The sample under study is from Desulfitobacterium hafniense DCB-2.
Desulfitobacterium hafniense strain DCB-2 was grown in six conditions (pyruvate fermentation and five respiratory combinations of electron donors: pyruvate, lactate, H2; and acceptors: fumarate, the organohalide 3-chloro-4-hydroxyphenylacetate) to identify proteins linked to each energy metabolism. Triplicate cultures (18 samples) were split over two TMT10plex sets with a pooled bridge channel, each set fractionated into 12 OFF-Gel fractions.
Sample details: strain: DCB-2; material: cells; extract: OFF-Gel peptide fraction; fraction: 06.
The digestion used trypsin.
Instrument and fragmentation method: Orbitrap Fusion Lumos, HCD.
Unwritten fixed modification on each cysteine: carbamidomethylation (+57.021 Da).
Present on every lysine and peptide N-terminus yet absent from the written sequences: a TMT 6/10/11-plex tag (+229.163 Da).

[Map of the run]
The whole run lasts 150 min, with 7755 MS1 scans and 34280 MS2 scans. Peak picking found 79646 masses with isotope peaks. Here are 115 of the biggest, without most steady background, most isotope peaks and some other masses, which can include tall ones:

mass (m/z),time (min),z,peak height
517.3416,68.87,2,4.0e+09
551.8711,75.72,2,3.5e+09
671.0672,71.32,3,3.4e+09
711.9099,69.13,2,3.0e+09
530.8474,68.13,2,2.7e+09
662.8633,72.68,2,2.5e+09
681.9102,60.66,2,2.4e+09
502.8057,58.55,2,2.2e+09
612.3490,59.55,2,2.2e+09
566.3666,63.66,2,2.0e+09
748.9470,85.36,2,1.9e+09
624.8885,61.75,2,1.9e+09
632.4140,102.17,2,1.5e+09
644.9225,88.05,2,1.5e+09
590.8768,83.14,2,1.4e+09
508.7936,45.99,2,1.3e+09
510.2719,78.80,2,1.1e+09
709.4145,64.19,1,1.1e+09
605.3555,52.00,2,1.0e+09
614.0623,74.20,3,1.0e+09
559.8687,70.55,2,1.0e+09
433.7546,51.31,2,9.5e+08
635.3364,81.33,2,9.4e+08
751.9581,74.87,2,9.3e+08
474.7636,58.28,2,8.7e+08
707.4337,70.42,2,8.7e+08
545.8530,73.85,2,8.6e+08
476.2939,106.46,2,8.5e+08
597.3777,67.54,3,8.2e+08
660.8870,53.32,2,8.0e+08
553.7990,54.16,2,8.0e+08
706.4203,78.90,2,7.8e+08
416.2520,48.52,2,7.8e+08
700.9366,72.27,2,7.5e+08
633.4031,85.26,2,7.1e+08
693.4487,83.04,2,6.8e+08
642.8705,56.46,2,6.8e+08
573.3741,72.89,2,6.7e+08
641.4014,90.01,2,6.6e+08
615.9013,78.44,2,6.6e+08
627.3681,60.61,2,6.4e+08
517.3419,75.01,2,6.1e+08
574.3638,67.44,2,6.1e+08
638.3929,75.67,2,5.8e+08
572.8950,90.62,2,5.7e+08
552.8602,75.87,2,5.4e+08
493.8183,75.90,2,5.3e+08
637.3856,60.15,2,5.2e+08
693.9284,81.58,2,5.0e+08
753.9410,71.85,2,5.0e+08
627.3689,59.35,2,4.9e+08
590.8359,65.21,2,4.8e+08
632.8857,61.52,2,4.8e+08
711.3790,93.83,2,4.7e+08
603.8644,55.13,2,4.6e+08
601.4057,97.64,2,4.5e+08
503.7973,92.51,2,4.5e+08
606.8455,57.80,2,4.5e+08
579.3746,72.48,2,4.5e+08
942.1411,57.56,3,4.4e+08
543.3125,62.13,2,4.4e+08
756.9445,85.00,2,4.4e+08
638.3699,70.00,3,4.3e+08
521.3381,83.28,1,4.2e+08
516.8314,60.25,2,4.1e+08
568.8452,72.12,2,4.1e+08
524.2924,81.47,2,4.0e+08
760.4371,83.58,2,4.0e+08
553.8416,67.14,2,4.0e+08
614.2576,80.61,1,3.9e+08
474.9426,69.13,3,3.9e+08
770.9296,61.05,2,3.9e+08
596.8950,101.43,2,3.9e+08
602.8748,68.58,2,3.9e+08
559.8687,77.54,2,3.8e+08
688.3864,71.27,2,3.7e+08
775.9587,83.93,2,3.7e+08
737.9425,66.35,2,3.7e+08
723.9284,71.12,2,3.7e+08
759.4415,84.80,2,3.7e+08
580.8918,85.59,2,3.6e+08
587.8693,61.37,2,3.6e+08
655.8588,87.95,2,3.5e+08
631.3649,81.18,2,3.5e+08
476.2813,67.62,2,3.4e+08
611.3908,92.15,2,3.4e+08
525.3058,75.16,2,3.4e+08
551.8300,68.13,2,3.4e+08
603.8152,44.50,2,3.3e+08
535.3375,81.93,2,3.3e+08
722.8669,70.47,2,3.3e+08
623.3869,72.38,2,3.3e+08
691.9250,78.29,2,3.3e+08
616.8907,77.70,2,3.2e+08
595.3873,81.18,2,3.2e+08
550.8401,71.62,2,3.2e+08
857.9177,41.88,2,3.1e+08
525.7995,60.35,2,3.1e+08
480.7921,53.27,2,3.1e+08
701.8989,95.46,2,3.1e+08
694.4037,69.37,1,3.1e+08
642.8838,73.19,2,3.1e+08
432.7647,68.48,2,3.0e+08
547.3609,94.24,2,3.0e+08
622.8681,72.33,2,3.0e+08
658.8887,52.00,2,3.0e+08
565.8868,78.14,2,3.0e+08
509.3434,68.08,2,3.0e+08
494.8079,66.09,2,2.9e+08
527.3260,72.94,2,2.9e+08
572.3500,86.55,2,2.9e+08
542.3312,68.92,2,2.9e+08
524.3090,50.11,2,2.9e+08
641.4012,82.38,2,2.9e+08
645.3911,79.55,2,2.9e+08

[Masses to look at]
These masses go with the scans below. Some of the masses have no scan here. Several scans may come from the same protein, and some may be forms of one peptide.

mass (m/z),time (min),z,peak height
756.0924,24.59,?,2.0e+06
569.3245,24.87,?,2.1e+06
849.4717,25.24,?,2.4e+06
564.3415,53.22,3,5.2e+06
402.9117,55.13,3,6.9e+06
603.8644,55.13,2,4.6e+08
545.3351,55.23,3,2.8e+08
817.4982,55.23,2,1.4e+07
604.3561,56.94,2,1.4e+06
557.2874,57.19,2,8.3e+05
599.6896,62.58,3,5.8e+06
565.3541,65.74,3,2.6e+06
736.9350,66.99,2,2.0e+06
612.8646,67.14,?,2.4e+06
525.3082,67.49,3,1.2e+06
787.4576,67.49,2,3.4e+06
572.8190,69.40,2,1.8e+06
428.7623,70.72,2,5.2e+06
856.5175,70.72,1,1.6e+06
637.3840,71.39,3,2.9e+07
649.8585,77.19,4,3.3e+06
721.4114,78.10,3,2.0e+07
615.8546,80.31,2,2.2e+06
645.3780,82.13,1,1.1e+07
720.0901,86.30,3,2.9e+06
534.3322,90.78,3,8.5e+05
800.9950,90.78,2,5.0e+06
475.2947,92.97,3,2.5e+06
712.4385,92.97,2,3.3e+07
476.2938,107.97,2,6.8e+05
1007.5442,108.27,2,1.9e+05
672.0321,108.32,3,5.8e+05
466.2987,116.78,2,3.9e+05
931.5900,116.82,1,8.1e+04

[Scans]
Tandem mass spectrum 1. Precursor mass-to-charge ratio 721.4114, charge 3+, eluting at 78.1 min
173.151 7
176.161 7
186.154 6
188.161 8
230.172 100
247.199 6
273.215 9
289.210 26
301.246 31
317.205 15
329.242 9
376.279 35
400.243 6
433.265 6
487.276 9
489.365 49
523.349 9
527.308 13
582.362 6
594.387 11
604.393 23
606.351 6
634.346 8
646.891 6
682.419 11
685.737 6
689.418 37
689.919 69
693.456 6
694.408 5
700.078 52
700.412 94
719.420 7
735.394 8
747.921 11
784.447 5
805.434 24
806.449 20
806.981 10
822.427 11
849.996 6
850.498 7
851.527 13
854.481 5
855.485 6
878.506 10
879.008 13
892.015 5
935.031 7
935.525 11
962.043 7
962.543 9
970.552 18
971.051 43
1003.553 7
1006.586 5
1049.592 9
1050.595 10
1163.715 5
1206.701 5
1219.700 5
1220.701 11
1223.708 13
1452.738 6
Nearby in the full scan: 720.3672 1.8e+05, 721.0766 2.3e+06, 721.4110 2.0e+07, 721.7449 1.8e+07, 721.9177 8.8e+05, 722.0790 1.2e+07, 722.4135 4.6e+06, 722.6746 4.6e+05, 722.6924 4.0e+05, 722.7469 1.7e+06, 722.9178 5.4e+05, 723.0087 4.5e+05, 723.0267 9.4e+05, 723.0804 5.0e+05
Ranking:
#1 SM(+15.99)SFTSIKSDDIK 0.99
Annotated peaks: 230.172 whole tag, 289.210 a1, 317.205 b1, 376.279 y1, 400.243 b2-CH4SO, 487.276 b3-CH4SO, 489.365 y2, 582.362 y6++, 604.393 y3, 634.346 b4-CH4SO, 682.419 y8++, 700.078 parent-CH4SO+++, 700.412 parent-CH4SO+++ 13C, 719.420 y4, 735.394 b5-CH4SO, 806.449 y5, 822.427 b6-CH4SO, 849.996 y11++, 850.498 y11++ 13C, 1163.715 y6

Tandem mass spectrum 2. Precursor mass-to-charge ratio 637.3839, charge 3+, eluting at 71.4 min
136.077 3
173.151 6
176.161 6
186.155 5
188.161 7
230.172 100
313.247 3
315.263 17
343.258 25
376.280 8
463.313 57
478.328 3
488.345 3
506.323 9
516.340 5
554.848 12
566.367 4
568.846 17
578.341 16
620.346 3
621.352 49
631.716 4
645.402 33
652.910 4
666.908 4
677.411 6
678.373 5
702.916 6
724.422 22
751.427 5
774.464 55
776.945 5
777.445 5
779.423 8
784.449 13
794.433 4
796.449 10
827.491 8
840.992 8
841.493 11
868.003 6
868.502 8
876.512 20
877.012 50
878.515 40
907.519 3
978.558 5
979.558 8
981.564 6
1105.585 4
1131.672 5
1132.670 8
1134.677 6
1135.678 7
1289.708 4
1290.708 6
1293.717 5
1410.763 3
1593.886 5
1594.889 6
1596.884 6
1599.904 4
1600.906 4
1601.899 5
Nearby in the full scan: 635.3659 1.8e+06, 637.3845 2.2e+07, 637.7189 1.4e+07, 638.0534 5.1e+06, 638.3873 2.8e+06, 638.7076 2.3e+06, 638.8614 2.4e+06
Ranking:
#1 LYDGTKPVDSK 0.99
Annotated peaks: 136.077 immonium Y, 230.172 whole tag, 315.263 a1, 343.258 b1, 376.280 y1, 463.313 y2, 478.328 a2, 506.323 b2, 516.340 int(GTK), 566.367 y6++, 568.846 b6++, 578.341 y3, 621.352 b3, 631.716 parent-NH3+++, 645.402 y8++, 666.908 b8++, 677.411 y4, 678.373 b4, 702.916 y9++, 724.422 b9++, 751.427 a5, 774.464 y5, 779.423 b5, 784.449 y10++

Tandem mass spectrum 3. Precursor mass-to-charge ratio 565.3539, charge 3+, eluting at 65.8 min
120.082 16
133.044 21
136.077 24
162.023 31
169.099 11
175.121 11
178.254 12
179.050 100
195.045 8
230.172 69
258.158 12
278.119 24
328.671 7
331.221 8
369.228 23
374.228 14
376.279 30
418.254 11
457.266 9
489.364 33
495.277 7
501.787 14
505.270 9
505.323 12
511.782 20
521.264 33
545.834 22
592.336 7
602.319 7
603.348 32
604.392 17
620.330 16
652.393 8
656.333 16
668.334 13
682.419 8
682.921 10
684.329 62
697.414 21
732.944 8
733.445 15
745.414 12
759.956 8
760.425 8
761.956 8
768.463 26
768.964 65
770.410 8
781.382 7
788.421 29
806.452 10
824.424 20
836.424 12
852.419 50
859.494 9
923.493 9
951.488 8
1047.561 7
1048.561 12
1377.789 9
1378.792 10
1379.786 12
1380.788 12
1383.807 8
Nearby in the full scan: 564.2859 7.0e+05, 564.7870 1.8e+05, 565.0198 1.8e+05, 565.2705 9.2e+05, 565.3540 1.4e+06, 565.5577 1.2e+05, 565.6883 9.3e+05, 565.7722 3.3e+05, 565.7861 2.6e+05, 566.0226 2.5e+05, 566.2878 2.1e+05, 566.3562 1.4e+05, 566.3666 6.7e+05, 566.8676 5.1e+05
Relative to scan 1, the neutral mass is about 468.17 Da lighter. Shared peaks include scan 1's y1, y2, y3, y5 and y8++.
Ranking:
#1 TSIKSDDIK 0.99
Annotated peaks: 230.172 whole tag, 331.221 b1, 376.279 y1, 418.254 b2, 489.364 y2, 545.834 b6++, 603.348 b7++, 604.392 y3, 682.419 y8++, 682.921 y8++ 13C, 806.452 y5

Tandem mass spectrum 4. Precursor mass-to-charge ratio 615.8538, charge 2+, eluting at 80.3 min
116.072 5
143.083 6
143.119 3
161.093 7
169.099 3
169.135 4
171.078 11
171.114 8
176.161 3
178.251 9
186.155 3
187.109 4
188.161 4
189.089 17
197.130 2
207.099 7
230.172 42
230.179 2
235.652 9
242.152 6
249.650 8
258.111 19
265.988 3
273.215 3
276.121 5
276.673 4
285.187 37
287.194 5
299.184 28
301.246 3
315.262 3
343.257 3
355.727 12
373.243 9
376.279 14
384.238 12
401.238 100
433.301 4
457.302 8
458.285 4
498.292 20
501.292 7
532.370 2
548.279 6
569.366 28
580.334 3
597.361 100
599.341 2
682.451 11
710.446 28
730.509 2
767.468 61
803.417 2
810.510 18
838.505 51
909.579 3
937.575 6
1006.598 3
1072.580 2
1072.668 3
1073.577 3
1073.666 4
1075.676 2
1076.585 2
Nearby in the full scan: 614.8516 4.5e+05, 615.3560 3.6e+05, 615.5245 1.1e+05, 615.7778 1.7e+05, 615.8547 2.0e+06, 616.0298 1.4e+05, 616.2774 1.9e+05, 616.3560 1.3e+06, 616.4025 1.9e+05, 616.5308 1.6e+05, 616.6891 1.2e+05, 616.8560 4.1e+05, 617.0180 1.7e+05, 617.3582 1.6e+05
Ranking:
#1 GNPVIGAVSTS 0.99
Annotated peaks: 143.119 int(IG-CO), 169.099 int(VS-H2O), 169.135 int(PV-CO), 171.114 int(IG), 187.109 int(VS), 189.089 y2-H2O, 197.130 int(PV), 207.099 y2, 230.172 whole tag, 242.152 int(IGA), 276.121 y3-H2O, 287.194 b1, 373.243 a2, 401.238 b2, 498.292 b3, 569.366 a4, 580.334 b4-NH3, 597.361 b4, 682.451 a5, 710.446 b5, 767.468 b6, 810.510 a7, 838.505 b7, 909.579 a8, 937.575 b8, 1006.598 b9-H2O

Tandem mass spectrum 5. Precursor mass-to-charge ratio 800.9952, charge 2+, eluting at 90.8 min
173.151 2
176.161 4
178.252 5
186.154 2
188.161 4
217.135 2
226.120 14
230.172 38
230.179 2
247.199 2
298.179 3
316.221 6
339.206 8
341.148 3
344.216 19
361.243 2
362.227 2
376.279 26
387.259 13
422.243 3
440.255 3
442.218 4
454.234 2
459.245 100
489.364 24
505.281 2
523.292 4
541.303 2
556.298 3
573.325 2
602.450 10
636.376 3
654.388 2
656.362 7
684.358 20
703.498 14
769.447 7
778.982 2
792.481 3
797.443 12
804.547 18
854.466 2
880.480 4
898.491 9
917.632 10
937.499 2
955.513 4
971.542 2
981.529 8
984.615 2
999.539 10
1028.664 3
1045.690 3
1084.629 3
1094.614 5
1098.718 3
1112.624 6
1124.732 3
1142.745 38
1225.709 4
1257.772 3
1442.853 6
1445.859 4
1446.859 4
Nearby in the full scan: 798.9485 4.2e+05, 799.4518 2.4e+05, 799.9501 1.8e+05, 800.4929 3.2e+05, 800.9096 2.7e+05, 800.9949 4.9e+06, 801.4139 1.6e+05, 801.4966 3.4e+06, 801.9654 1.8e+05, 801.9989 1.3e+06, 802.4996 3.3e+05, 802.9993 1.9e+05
Ranking:
#1 NDPQLTTILK 0.99
Annotated peaks: 226.120 int(PQ), 230.172 whole tag, 316.221 a1, 339.206 int(PQL), 341.148 int(DPQ), 344.216 b1, 376.279 y1, 440.255 int(PQLT), 442.218 b2-NH3, 454.234 int(DPQL), 459.245 b2, 489.364 y2, 541.303 int(PQLTT), 556.298 b3, 602.450 y3, 654.388 int(PQLTTI), 656.362 a4, 684.358 b4, 703.498 y4, 769.447 a5, 792.481 parent-NH3++, 797.443 b5, 804.547 y5, 880.480 b6-H2O, 898.491 b6, 917.632 y6, 971.542 a7, 981.529 b7-H2O, 999.539 b7, 1028.664 y7-NH3, 1045.690 y7, 1084.629 a8, 1094.614 b8-H2O, 1112.624 b8, 1124.732 y8-H2O, 1142.745 y8, 1225.709 b9, 1257.772 y9

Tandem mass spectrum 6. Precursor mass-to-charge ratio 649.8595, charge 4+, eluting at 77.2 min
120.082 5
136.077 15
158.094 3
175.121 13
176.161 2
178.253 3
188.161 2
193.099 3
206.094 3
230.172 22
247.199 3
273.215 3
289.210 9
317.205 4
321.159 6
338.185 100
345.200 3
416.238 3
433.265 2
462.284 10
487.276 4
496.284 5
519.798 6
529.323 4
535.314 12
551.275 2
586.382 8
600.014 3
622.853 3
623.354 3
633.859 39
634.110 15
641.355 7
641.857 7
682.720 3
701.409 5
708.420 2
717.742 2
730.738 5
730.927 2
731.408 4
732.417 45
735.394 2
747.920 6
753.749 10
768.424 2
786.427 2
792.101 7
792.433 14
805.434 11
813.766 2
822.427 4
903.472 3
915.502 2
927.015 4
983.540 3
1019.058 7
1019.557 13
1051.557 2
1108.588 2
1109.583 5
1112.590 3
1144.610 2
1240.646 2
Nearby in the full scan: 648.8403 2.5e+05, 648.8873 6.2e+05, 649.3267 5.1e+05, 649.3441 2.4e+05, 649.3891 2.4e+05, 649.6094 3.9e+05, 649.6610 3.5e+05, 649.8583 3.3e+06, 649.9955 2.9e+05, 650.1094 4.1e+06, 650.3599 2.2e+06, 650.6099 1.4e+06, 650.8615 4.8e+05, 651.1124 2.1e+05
Ranking:
#1 SM(+15.99)SFTSIKSDDIKDYR 0.99
Annotated peaks: 120.082 immonium F, 136.077 immonium Y, 158.094 y1-NH3, 175.121 y1, 230.172 whole tag, 289.210 a1, 317.205 b1, 321.159 y2-NH3, 338.185 y2, 462.284 y5++, 487.276 b3-CH4SO, 519.798 y6++, 551.275 b3, 586.382 int(DIK), 600.014 y11+++, 633.859 parent-CH4SO++++, 634.110 parent-CH4SO++++ 13C, 682.720 y13+++, 701.409 int(DDIK), 735.394 b5-CH4SO, 753.749 b14+++, 822.427 b6-CH4SO, 1240.646 y8

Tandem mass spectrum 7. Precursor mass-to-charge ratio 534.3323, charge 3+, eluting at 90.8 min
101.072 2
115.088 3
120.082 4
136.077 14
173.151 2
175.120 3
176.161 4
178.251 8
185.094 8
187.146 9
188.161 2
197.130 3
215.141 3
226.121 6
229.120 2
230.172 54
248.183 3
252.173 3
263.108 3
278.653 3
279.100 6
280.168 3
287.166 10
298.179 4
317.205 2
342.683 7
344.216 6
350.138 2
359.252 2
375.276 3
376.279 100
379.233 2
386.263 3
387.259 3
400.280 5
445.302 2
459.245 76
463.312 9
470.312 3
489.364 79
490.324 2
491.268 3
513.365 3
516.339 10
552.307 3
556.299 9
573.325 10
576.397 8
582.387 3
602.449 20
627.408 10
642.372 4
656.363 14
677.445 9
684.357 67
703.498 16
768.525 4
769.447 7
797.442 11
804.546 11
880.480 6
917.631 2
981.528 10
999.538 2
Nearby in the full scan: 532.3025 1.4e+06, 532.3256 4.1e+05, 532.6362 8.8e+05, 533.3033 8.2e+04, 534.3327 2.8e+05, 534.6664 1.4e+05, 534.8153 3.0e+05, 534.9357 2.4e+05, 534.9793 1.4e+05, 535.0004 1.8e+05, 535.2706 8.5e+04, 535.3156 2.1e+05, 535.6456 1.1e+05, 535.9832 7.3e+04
Same neutral mass as scan 5, in a different charge state and at about the same time. Recurring here: scan 5's b5, b7, y1, y2, y3, y4, y5 and y6.
Ranking:
#1 NDPQLTTILK 0.99
Annotated peaks: 101.072 immonium Q, 187.146 int(LT-CO), 197.130 int(LT-H2O), 215.141 int(LT), 226.121 int(PQ), 230.172 whole tag, 344.216 b1, 359.252 y1-NH3, 376.279 y1, 459.245 b2, 489.364 y2, 556.299 b3, 602.449 y3, 656.363 a4, 684.357 b4, 703.498 y4, 769.447 a5, 797.442 b5, 804.546 y5, 880.480 b6-H2O, 917.631 y6, 981.528 b7-H2O, 999.538 b7

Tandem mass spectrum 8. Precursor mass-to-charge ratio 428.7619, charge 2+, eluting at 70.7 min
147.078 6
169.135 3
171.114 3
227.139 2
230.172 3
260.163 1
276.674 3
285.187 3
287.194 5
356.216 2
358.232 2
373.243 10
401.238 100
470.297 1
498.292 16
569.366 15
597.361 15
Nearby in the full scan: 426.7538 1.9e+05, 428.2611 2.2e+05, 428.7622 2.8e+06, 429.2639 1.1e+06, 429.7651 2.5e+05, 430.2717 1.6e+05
Relative to scan 4, the neutral mass is about 374.18 Da lighter. The peaks in common include that scan's b1, b2, b3 and b4.
Ranking:
#1 GNPVIGA 0.98
Annotated peaks: 147.078 y2, 171.114 int(IG), 230.172 whole tag, 260.163 y3, 287.194 b1, 373.243 a2, 401.238 b2, 470.297 a3, 498.292 b3, 569.366 a4, 597.361 b4

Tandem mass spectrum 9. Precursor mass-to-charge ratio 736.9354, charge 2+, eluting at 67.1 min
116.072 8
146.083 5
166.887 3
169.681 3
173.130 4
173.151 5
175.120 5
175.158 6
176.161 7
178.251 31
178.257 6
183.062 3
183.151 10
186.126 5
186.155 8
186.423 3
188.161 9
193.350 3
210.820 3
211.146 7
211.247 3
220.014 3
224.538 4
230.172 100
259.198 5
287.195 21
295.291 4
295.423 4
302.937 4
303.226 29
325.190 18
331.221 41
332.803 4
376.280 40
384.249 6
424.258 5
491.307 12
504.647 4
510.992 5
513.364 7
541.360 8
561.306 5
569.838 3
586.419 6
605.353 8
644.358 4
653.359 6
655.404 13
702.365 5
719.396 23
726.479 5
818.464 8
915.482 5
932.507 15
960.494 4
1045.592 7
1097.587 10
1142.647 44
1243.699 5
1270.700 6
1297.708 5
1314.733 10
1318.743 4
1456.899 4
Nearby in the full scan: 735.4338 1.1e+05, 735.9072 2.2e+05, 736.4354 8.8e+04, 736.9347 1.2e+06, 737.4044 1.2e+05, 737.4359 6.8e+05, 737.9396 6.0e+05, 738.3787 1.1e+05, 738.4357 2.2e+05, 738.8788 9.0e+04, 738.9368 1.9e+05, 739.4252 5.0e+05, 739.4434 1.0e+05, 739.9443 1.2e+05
Ranking:
#1 TPINVNNDK 0.99
Annotated peaks: 183.151 int(PI-CO), 211.146 int(PI), 230.172 whole tag, 303.226 a1, 325.190 int(PIN), 331.221 b1, 376.280 y1, 424.258 int(PINV), 491.307 y2, 513.364 a3, 541.360 b3, 605.353 y3, 655.404 b4, 702.365 y4-NH3, 719.396 y4, 818.464 y5, 915.482 y6-NH3, 932.507 y6, 1045.592 y7, 1097.587 b8, 1142.647 y8

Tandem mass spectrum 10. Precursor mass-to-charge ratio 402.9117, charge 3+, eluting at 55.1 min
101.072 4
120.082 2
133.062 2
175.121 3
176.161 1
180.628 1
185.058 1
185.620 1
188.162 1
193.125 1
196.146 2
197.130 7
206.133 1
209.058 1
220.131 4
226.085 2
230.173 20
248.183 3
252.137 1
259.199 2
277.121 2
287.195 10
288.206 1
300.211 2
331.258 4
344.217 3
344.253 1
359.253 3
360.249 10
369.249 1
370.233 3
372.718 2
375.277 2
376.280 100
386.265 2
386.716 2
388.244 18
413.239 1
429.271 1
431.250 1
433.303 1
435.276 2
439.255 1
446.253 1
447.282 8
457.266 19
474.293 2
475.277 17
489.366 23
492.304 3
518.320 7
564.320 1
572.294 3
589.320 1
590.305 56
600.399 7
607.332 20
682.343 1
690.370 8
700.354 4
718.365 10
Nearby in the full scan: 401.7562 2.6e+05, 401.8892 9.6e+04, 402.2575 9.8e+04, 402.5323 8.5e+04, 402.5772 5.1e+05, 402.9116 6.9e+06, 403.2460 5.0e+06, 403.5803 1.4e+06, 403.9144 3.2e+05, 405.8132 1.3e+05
Ranking:
#1 GTSDQIK 0.98
Annotated peaks: 101.072 immonium Q, 230.173 whole tag, 259.199 a1, 287.195 b1, 359.253 y1-NH3, 360.249 a2, 370.233 b2-H2O, 376.280 y1, 388.244 b2, 447.282 a3, 457.266 b3-H2O, 475.277 b3, 489.366 y2, 572.294 b4-H2O, 590.305 b4, 600.399 y3-NH3, 690.370 a5, 700.354 b5-H2O, 718.365 b5

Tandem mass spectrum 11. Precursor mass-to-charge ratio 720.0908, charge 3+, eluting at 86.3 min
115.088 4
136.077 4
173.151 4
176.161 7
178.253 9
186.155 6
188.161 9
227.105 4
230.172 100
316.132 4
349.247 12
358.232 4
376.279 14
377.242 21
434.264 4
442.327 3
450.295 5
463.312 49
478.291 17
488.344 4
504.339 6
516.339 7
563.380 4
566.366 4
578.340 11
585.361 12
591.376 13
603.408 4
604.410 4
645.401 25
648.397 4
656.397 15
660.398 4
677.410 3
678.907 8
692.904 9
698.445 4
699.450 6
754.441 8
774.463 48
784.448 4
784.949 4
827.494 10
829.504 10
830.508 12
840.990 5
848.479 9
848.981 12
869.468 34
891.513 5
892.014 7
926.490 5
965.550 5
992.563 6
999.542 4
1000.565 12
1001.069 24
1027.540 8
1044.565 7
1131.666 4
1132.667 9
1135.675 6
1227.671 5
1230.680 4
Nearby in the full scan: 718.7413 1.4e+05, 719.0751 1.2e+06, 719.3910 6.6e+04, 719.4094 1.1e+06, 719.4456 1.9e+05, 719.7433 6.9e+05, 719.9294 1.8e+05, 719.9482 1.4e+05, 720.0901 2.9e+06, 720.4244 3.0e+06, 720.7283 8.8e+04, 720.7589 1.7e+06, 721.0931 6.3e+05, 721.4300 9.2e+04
Relative to scan 2, this peptide measures about 248.12 Da heavier. Shared peaks include that scan's y1, y2, y3, y4, y5, y6++, y8++ and y10++. Shifted by that mass: that scan's b1 to 591.376 (b3 here), b2 to 754.441 (b4 here), b3 to 869.468 (b5 here), b4 to 926.490 (b6 here), b5 to 1027.540 (b7 here).
Ranking:
#1 FTLYDGTKPVDSK 0.99
Annotated peaks: 136.077 immonium Y, 230.172 whole tag, 349.247 a1, 376.279 y1, 377.242 b1, 450.295 a2, 463.312 y2, 478.291 b2, 516.339 int(GTK), 563.380 a3, 566.366 y6++, 578.340 y3, 591.376 b3, 645.401 y8++, 677.410 y4, 692.904 b8++, 754.441 b4, 774.463 y5, 784.448 y10++, 784.949 y10++ 13C, 840.990 y11++, 848.479 b11++, 848.981 b11++ 13C, 869.468 b5, 891.513 y12++, 892.014 y12++ 13C, 926.490 b6, 999.542 a7, 1027.540 b7

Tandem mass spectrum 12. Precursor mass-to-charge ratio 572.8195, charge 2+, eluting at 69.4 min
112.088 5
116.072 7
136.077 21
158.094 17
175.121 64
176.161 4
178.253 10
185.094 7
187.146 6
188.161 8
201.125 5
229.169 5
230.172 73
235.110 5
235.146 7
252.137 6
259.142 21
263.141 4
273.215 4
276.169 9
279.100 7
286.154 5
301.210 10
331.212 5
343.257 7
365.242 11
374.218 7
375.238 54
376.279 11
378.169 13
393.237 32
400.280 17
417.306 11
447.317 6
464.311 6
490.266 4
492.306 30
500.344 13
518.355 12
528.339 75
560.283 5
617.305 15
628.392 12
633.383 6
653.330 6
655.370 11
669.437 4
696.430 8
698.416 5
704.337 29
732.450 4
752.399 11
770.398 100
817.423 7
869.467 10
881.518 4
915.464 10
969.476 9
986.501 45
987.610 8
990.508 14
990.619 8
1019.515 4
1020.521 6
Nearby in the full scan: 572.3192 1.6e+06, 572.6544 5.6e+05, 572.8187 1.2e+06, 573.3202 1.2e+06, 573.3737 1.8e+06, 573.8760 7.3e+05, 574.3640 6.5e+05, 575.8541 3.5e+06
Ranking:
#1 YVYDVTR 0.99
Annotated peaks: 112.088 immonium R-NH3, 136.077 immonium Y, 158.094 y1-NH3, 175.121 y1, 201.125 int(VT), 230.172 whole tag, 235.146 int(VY-CO), 259.142 y2-NH3, 263.141 int(VY), 276.169 y2, 279.100 int(YD), 365.242 a1, 375.238 y3, 378.169 int(VYD), 393.237 b1, 464.311 a2, 490.266 y4, 492.306 b2, 653.330 y5, 655.370 b3, 752.399 y6, 770.398 b4, 869.467 b5

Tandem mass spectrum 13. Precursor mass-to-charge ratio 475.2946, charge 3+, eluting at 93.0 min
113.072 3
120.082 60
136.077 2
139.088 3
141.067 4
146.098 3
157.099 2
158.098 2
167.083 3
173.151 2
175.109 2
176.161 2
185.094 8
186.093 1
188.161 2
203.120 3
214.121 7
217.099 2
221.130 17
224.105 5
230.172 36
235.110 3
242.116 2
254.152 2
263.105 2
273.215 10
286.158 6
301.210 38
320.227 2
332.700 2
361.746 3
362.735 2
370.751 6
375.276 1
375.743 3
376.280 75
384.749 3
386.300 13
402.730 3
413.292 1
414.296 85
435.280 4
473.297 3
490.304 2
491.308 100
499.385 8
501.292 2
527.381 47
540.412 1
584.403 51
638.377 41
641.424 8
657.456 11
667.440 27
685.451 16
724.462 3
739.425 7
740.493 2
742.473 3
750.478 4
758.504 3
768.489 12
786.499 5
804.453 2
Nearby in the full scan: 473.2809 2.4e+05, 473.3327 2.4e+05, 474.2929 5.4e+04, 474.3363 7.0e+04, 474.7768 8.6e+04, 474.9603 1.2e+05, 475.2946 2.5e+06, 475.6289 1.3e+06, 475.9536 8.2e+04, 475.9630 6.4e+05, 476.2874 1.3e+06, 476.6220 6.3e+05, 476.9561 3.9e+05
Ranking:
#1 ALLGTTFN(+0.98)K 0.99
Annotated peaks: 120.082 immonium F, 230.172 whole tag, 235.110 int(FN(+0.98)-CO), 263.105 int(FN(+0.98)), 273.215 a1, 301.210 b1, 376.280 y1, 386.300 a2, 414.296 b2, 473.297 y2-H2O, 491.308 y2, 499.385 a3, 527.381 b3, 584.403 b4, 638.377 y3, 657.456 a5, 667.440 b5-H2O, 685.451 b5, 739.425 y4, 758.504 a6, 768.489 b6-H2O, 786.499 b6

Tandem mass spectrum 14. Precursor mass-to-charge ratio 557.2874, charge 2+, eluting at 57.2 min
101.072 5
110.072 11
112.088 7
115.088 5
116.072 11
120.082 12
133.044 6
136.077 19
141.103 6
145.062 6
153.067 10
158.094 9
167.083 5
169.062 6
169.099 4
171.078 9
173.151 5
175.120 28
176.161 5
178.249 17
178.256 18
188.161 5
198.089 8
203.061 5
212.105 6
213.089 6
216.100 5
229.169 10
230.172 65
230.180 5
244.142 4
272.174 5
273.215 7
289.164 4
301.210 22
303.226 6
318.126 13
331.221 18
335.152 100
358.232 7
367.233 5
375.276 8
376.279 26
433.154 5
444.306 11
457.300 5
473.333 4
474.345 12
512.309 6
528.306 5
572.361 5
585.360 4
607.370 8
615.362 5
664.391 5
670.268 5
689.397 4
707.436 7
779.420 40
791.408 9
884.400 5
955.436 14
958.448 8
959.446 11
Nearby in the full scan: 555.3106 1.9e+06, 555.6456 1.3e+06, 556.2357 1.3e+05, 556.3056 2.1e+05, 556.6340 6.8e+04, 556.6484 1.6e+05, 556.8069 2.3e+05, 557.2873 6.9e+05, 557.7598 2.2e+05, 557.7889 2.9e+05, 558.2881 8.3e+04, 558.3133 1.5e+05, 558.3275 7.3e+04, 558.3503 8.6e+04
Ranking:
#1 TLYGDCR 0.99
Annotated peaks: 112.088 immonium R-NH3, 133.044 immonium C(cam), 136.077 immonium Y, 158.094 y1-NH3, 175.120 y1, 230.172 whole tag, 303.226 a1, 318.126 y2-NH3, 331.221 b1, 335.152 y2, 433.154 y3-NH3, 444.306 b2, 607.370 b3, 664.391 b4, 670.268 y5, 779.420 b5

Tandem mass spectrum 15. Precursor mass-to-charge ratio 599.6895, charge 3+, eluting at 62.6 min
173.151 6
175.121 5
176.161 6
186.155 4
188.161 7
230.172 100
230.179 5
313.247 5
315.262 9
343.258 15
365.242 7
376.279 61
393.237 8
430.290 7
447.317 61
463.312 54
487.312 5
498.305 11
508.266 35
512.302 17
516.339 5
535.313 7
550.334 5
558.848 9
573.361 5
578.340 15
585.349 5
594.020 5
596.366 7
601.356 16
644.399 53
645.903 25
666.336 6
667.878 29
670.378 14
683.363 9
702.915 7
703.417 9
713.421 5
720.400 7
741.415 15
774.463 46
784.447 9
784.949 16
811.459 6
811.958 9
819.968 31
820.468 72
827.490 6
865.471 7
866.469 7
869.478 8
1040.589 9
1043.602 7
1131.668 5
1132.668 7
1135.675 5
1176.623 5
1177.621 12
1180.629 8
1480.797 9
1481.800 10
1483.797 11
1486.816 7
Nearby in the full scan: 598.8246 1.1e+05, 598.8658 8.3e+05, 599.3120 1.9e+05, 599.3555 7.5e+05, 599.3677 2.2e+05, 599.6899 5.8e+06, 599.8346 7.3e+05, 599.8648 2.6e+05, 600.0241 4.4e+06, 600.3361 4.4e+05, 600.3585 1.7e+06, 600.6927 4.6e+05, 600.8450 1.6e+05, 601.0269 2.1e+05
Compared with scan 2, this peptide measures about 113.08 Da lighter. Shared peaks include that scan's y1, y2, y3, y5 and y9++. Moved by the same mass, divided by the ion's charge: scan 2's b2 to 393.237 (b1 here), b3 to 508.266 (b2 here), b5 to 666.336 (b4 here), b6++ to 512.302 (b5++ here), b9++ to 667.878 (b8++ here).
Ranking:
#1 YDGTKPVDSK 0.99
Annotated peaks: 230.172 whole tag, 365.242 a1, 376.279 y1, 393.237 b1, 463.312 y2, 508.266 b2, 512.302 b5++, 516.339 int(GTK), 578.340 y3, 601.356 b7-H2O++, 666.336 b4, 667.878 b8++, 702.915 y9++, 703.417 y9++ 13C, 774.463 y5

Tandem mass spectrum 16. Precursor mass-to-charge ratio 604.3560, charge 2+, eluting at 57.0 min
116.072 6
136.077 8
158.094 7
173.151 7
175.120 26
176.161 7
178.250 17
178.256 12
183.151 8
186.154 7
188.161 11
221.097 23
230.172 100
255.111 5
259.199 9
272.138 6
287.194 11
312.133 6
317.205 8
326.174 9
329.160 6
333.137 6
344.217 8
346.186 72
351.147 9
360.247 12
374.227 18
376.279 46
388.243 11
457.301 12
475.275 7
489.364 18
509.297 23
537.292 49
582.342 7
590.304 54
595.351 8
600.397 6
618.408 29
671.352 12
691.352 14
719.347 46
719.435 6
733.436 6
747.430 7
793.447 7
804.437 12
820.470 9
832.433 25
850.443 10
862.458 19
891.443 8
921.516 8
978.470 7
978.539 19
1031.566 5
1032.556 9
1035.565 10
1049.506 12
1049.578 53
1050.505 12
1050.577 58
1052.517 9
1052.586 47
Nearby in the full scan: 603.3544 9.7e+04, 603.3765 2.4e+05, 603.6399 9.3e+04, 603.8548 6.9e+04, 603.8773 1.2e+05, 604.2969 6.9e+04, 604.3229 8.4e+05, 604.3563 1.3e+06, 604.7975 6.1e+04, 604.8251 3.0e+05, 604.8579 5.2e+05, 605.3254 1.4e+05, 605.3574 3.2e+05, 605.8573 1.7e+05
Against scan 10, this peptide measures about 0.98 Da heavier. The peaks in common include scan 10's b1, b2, b3, b4, y1 and y2. Shifted by that mass: that scan's b5 to 719.347.
Ranking:
#1 GTSDQ(+0.98)IK 0.99
Annotated peaks: 230.172 whole tag, 259.199 a1, 287.194 b1, 360.247 a2, 376.279 y1, 388.243 b2, 475.275 b3, 489.364 y2, 590.304 b4, 595.351 parent-H2O++, 600.397 y3-H2O, 618.408 y3, 691.352 a5, 719.347 b5, 733.436 y4, 804.437 a6, 820.470 y5, 832.433 b6, 921.516 y6

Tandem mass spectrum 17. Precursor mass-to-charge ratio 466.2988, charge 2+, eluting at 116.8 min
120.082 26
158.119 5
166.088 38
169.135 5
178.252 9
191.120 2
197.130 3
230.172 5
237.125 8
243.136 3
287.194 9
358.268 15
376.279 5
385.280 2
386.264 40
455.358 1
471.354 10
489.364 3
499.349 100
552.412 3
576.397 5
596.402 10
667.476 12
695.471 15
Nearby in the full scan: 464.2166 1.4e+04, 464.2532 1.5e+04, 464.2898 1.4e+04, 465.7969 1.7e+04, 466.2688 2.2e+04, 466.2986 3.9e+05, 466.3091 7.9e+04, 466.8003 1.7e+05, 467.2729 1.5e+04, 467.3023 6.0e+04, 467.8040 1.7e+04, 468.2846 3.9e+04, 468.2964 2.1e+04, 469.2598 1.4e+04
Ranking:
#1 GVLPVAF 0.99
Annotated peaks: 120.082 immonium F, 166.088 y1, 169.135 int(PV-CO), 197.130 int(PV), 230.172 whole tag, 237.125 y2, 287.194 b1, 358.268 a2, 386.264 b2, 471.354 a3, 499.349 b3, 596.402 b4, 667.476 a5, 695.471 b5

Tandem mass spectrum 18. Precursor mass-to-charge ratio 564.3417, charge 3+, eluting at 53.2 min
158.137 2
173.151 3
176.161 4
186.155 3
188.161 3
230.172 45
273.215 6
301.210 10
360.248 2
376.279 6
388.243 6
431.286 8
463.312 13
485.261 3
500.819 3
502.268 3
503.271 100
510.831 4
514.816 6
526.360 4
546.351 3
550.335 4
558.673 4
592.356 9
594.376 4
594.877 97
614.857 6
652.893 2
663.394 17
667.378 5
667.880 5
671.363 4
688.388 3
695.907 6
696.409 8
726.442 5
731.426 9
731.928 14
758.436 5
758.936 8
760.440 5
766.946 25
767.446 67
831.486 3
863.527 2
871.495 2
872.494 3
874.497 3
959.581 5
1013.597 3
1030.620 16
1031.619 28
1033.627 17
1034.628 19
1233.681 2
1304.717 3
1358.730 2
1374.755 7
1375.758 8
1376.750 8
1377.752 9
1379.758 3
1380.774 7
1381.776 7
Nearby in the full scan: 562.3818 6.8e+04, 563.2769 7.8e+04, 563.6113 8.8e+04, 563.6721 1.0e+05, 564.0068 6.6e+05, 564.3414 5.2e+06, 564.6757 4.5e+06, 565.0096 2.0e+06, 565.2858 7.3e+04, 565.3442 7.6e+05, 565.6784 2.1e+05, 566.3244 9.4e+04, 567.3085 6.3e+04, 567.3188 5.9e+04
Ranking:
#1 ASDPAKAESK 0.99
Annotated peaks: 230.172 whole tag, 273.215 a1, 301.210 b1, 360.248 a2, 376.279 y1, 388.243 b2, 463.312 y2, 485.261 b3-H2O, 503.271 b3, 510.831 y5++, 514.816 b6++, 526.360 int(PAK), 546.351 y6++, 550.335 b7++, 592.356 y3, 594.877 y7++, 614.857 b8++, 663.394 y4, 671.363 b5, 695.907 y9++, 696.409 y9++ 13C, 726.442 int(PAKAE)

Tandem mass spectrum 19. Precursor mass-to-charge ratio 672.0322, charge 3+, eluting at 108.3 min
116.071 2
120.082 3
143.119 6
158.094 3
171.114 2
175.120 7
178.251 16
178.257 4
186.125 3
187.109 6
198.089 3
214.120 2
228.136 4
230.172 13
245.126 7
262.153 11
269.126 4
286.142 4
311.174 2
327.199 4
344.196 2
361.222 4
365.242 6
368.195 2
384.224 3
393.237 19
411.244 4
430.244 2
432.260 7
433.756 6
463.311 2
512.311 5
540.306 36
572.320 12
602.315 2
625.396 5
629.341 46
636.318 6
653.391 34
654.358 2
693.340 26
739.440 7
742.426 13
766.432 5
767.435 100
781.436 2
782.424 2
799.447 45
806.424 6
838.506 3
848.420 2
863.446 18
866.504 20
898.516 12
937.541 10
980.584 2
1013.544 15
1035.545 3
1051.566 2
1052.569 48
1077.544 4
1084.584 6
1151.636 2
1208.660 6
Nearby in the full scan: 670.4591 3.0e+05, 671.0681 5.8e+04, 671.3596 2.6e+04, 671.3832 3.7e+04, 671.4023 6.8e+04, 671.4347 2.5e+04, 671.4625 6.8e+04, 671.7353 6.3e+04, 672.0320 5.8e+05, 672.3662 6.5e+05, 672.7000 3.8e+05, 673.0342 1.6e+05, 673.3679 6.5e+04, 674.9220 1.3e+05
Ranking:
#1 YFLNVADVGLGGM(+15.99)AVSR 0.99
Annotated peaks: 120.082 immonium F, 143.119 int(VA-CO), 158.094 y1-NH3, 171.114 int(VA), 175.120 y1, 186.125 int(NV-CO), 187.109 int(VS), 214.120 int(NV), 228.136 int(LN), 230.172 whole tag, 245.126 y2-NH3, 262.153 y2, 286.142 int(VAD), 344.196 y3-NH3, 361.222 y3, 365.242 a1, 393.237 b1, 432.260 y4, 512.311 a2, 540.306 b2, 572.320 y6-CH4SO, 625.396 a3, 629.341 y7-CH4SO, 636.318 y6, 653.391 b3, 693.340 y7, 739.440 a4, 742.426 y8-CH4SO, 767.435 b4, 799.447 y9-CH4SO, 806.424 y8, 838.506 a5, 863.446 y9, 866.504 b5, 898.516 y10-CH4SO, 937.541 b6, 1013.544 y11-CH4SO, 1035.545 b7-NH3, 1052.569 b7, 1077.544 y11, 1084.584 y12-CH4SO, 1151.636 b8, 1208.660 b9

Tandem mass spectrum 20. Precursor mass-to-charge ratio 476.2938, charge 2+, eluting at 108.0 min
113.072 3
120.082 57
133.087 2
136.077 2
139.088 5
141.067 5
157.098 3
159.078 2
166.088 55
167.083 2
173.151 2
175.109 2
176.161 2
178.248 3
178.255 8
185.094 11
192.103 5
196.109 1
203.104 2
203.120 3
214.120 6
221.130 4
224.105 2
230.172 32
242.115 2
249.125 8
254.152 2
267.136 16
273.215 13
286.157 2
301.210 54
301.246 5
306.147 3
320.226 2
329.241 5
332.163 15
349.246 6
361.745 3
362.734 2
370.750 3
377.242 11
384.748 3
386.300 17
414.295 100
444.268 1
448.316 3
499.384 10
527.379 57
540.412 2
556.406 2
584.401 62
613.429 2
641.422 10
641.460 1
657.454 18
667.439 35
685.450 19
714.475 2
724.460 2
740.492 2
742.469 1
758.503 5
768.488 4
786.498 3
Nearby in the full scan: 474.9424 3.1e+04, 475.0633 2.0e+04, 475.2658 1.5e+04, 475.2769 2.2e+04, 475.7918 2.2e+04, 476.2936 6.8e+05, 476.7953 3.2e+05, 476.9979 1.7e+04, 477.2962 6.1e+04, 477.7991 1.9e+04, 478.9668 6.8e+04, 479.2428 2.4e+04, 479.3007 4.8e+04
Compared with scan 13, the neutral mass is about 472.29 Da lighter. Recurring here: scan 13's b1, b2, b3, b4, b5 and b6. Moved by the same mass: scan 13's y3 to 166.088 (y1 here), y4 to 267.136 (y2 here).
Ranking:
#1 ALLGTTF 0.98
Annotated peaks: 120.082 immonium F, 141.067 int(GT-H2O), 159.078 int(GT), 166.088 y1, 175.109 int(TT-CO), 185.094 int(TT-H2O), 203.104 int(TT), 230.172 whole tag, 249.125 y2-H2O, 267.136 y2, 273.215 a1, 301.210 b1, 386.300 a2, 414.295 b2, 499.384 a3, 527.379 b3, 556.406 a4, 584.401 b4, 657.454 a5, 667.439 b5-H2O, 685.450 b5, 758.503 a6, 768.488 b6-H2O, 786.498 b6

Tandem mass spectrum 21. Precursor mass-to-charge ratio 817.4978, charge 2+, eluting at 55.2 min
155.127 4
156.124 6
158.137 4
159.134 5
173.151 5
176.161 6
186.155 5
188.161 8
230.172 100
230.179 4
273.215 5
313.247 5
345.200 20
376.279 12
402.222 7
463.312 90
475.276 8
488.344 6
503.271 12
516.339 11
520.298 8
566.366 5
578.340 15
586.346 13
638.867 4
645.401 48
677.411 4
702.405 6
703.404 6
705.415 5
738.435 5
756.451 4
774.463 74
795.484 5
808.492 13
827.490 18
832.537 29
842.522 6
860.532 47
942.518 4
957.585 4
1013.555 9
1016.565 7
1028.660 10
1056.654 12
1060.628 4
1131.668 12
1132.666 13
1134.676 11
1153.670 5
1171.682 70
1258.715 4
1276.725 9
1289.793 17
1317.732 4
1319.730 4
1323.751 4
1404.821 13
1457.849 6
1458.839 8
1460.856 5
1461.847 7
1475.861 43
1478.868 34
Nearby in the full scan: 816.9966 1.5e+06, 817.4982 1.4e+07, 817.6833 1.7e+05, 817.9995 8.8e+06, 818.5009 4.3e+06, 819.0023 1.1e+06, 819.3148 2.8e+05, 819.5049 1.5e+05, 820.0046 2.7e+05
Compared with scan 15, this peptide measures about 163.07 Da lighter. The peaks in common include that scan's y1, y2, y3 and y5. Shifted by that mass, divided by the ion's charge: that scan's b2 to 345.200 (b1 here), b4 to 503.271 (b3 here), b8++ to 586.346 (b7++ here).
Ranking:
#1 DGTKPVDSK 0.99
Annotated peaks: 230.172 whole tag, 345.200 b1, 376.279 y1, 402.222 b2, 463.312 y2, 475.276 a3, 503.271 b3, 516.339 int(GTK), 566.366 y6++, 578.340 y3, 586.346 b7++, 645.401 y8++, 677.411 y4, 756.451 y5-H2O, 774.463 y5, 808.492 parent-H2O++, 832.537 a4, 842.522 b4-H2O, 860.532 b4, 957.585 b5, 1028.660 a6, 1056.654 b6, 1153.670 b7-H2O, 1171.682 b7, 1258.715 b8, 1289.793 y8

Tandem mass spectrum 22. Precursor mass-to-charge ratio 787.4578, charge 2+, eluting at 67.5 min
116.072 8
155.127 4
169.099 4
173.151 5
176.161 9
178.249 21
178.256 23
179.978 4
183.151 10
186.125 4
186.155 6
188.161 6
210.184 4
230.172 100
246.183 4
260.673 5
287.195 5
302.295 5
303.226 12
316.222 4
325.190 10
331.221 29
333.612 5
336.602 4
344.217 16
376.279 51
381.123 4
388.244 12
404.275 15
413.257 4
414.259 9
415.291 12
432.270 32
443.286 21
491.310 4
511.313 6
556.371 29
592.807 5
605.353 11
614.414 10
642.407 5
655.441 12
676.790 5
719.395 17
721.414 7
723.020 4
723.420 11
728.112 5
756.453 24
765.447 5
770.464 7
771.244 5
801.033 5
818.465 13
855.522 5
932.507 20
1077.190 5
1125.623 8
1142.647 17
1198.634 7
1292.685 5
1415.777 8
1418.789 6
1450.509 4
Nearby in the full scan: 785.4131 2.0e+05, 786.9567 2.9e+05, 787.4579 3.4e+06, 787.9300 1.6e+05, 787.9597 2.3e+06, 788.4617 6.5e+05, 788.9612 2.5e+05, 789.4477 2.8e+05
Relative to scan 9, the neutral mass is about 101.04 Da heavier. Recurring here: that scan's b1, y1, y2, y3, y4, y5, y6 and y8. Shifted by that mass: that scan's b3 to 642.407 (b4 here), b4 to 756.453 (b5 here), b8 to 1198.634 (b9 here).
Ranking:
#1 TTPINVNNDK 0.99
Annotated peaks: 230.172 whole tag, 303.226 a1, 325.190 int(PIN), 331.221 b1, 376.279 y1, 404.275 a2, 414.259 b2-H2O, 432.270 b2, 491.310 y2, 511.313 b3-H2O, 605.353 y3, 614.414 a4, 642.407 b4, 719.395 y4, 756.453 b5, 818.465 y5, 855.522 b6, 932.507 y6, 1125.623 y8-NH3, 1142.647 y8, 1198.634 b9

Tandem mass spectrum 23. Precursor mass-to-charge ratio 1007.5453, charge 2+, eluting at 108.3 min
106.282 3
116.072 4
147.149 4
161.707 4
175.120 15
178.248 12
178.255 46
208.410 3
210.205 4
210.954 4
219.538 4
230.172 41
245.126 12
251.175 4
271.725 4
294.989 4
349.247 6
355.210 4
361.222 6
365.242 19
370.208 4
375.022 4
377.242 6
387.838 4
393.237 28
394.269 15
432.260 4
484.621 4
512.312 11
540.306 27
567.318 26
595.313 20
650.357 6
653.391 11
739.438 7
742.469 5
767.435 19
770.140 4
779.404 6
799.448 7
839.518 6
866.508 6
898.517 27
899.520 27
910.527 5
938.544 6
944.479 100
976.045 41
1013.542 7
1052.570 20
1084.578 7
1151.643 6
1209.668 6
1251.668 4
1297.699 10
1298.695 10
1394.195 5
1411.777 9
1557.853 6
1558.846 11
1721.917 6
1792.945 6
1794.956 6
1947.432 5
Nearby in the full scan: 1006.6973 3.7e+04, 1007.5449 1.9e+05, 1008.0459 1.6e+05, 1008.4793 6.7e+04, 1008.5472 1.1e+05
The same neutral mass as scan 19, at another charge and at about the same time. Shared peaks include that scan's b3, b4, b5, b7, b8, y1, y3 and y4.
Ranking:
#1 YFLNVADVGLGGM(+15.99)AVSR 0.99
Annotated peaks: 175.120 y1, 230.172 whole tag, 245.126 y2-NH3, 361.222 y3, 365.242 a1, 393.237 b1, 432.260 y4, 512.312 a2, 540.306 b2, 653.391 b3, 739.438 a4, 767.435 b4, 799.448 y9-CH4SO, 866.508 b5, 898.517 y10-CH4SO, 899.520 y10-CH4SO 13C, 1013.542 y11-CH4SO, 1052.570 b7, 1084.578 y12-CH4SO, 1151.643 b8, 1297.699 y14-CH4SO, 1298.695 y14-CH4SO 13C, 1557.853 y16-CH4SO

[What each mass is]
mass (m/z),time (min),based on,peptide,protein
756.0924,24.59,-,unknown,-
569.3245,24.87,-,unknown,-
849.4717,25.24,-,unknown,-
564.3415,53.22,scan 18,ASDPAKAESK,Putative cell wall binding repeat 2-containing protein (B8FWI6)
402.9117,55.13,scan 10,GTSDQIK,Putative cell wall binding repeat 2-containing protein (B8FWI6)
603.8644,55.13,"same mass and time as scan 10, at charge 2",GTSDQIK,Putative cell wall binding repeat 2-containing protein (B8FWI6)
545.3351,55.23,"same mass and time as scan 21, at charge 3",DGTKPVDSK,Putative cell wall binding repeat 2-containing protein (B8FWI6)
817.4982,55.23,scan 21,DGTKPVDSK,Putative cell wall binding repeat 2-containing protein (B8FWI6)
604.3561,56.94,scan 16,GTSDQ(+0.98)IK,Putative cell wall binding repeat 2-containing protein (B8FWI6)
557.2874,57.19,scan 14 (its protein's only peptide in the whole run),TLYGDCR,dtd (rests on one peptide)
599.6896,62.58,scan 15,YDGTKPVDSK,Putative cell wall binding repeat 2-containing protein (B8FWI6)
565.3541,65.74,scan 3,TSIKSDDIK,Putative cell wall binding repeat 2-containing protein (B8FWI6)
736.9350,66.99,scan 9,TPINVNNDK,Putative cell wall binding repeat 2-containing protein (B8FWI6)
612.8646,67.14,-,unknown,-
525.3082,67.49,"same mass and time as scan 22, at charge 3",TTPINVNNDK,Putative cell wall binding repeat 2-containing protein (B8FWI6)
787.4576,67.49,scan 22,TTPINVNNDK,Putative cell wall binding repeat 2-containing protein (B8FWI6)
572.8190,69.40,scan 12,YVYDVTR,Uncharacterized protein (B8FSL3)
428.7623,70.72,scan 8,GNPVIGA,Putative cell wall binding repeat 2-containing protein (B8FWI6)
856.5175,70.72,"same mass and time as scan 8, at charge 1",GNPVIGA,Putative cell wall binding repeat 2-containing protein (B8FWI6)
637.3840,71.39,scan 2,LYDGTKPVDSK,Putative cell wall binding repeat 2-containing protein (B8FWI6)
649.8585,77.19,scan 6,SM(+15.99)SFTSIKSDDIKDYR,Putative cell wall binding repeat 2-containing protein (B8FWI6)
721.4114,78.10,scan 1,SM(+15.99)SFTSIKSDDIK,Putative cell wall binding repeat 2-containing protein (B8FWI6)
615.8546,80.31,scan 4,GNPVIGAVSTS,Putative cell wall binding repeat 2-containing protein (B8FWI6)
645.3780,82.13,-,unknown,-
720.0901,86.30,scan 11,FTLYDGTKPVDSK,Putative cell wall binding repeat 2-containing protein (B8FWI6)
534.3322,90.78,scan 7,NDPQLTTILK,"Transcriptional regulator, XRE family (B8FWR5)"
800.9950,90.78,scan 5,NDPQLTTILK,"Transcriptional regulator, XRE family (B8FWR5)"
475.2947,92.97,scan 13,ALLGTTFN(+0.98)K,Putative cell wall binding repeat 2-containing protein (B8FWI6)
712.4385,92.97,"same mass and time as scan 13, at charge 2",ALLGTTFN(+0.98)K,Putative cell wall binding repeat 2-containing protein (B8FWI6)
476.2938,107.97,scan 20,ALLGTTF,Putative cell wall binding repeat 2-containing protein (B8FWI6)
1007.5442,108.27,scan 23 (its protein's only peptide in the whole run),YFLNVADVGLGGM(+15.99)AVSR,Diacylglycerol kinase catalytic region (B8FX46) (rests on one peptide)
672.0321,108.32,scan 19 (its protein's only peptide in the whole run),YFLNVADVGLGGM(+15.99)AVSR,Diacylglycerol kinase catalytic region (B8FX46) (rests on one peptide)
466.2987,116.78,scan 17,GVLPVAF,Uncharacterized protein (B8FSL3)
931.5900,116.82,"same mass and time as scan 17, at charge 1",GVLPVAF,Uncharacterized protein (B8FSL3)

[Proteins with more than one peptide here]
- Scans 1, 2, 3, 4, 6, 8, 9, 10, 11, 13, 15, 16, 18, 20, 21 and 22: 15 peptides of Putative cell wall binding repeat 2-containing protein (Dhaf_4483, B8FWI6). These scans cover residues 828-837, 860-888, 936-946, 972-981 and 1039-1054 of its 1135 residues.
- Scans 12 and 17: 2 peptides of Uncharacterized protein (Dhaf_2190, B8FSL3). These scans cover residues 8-14 and 202-208 of its 341 residues.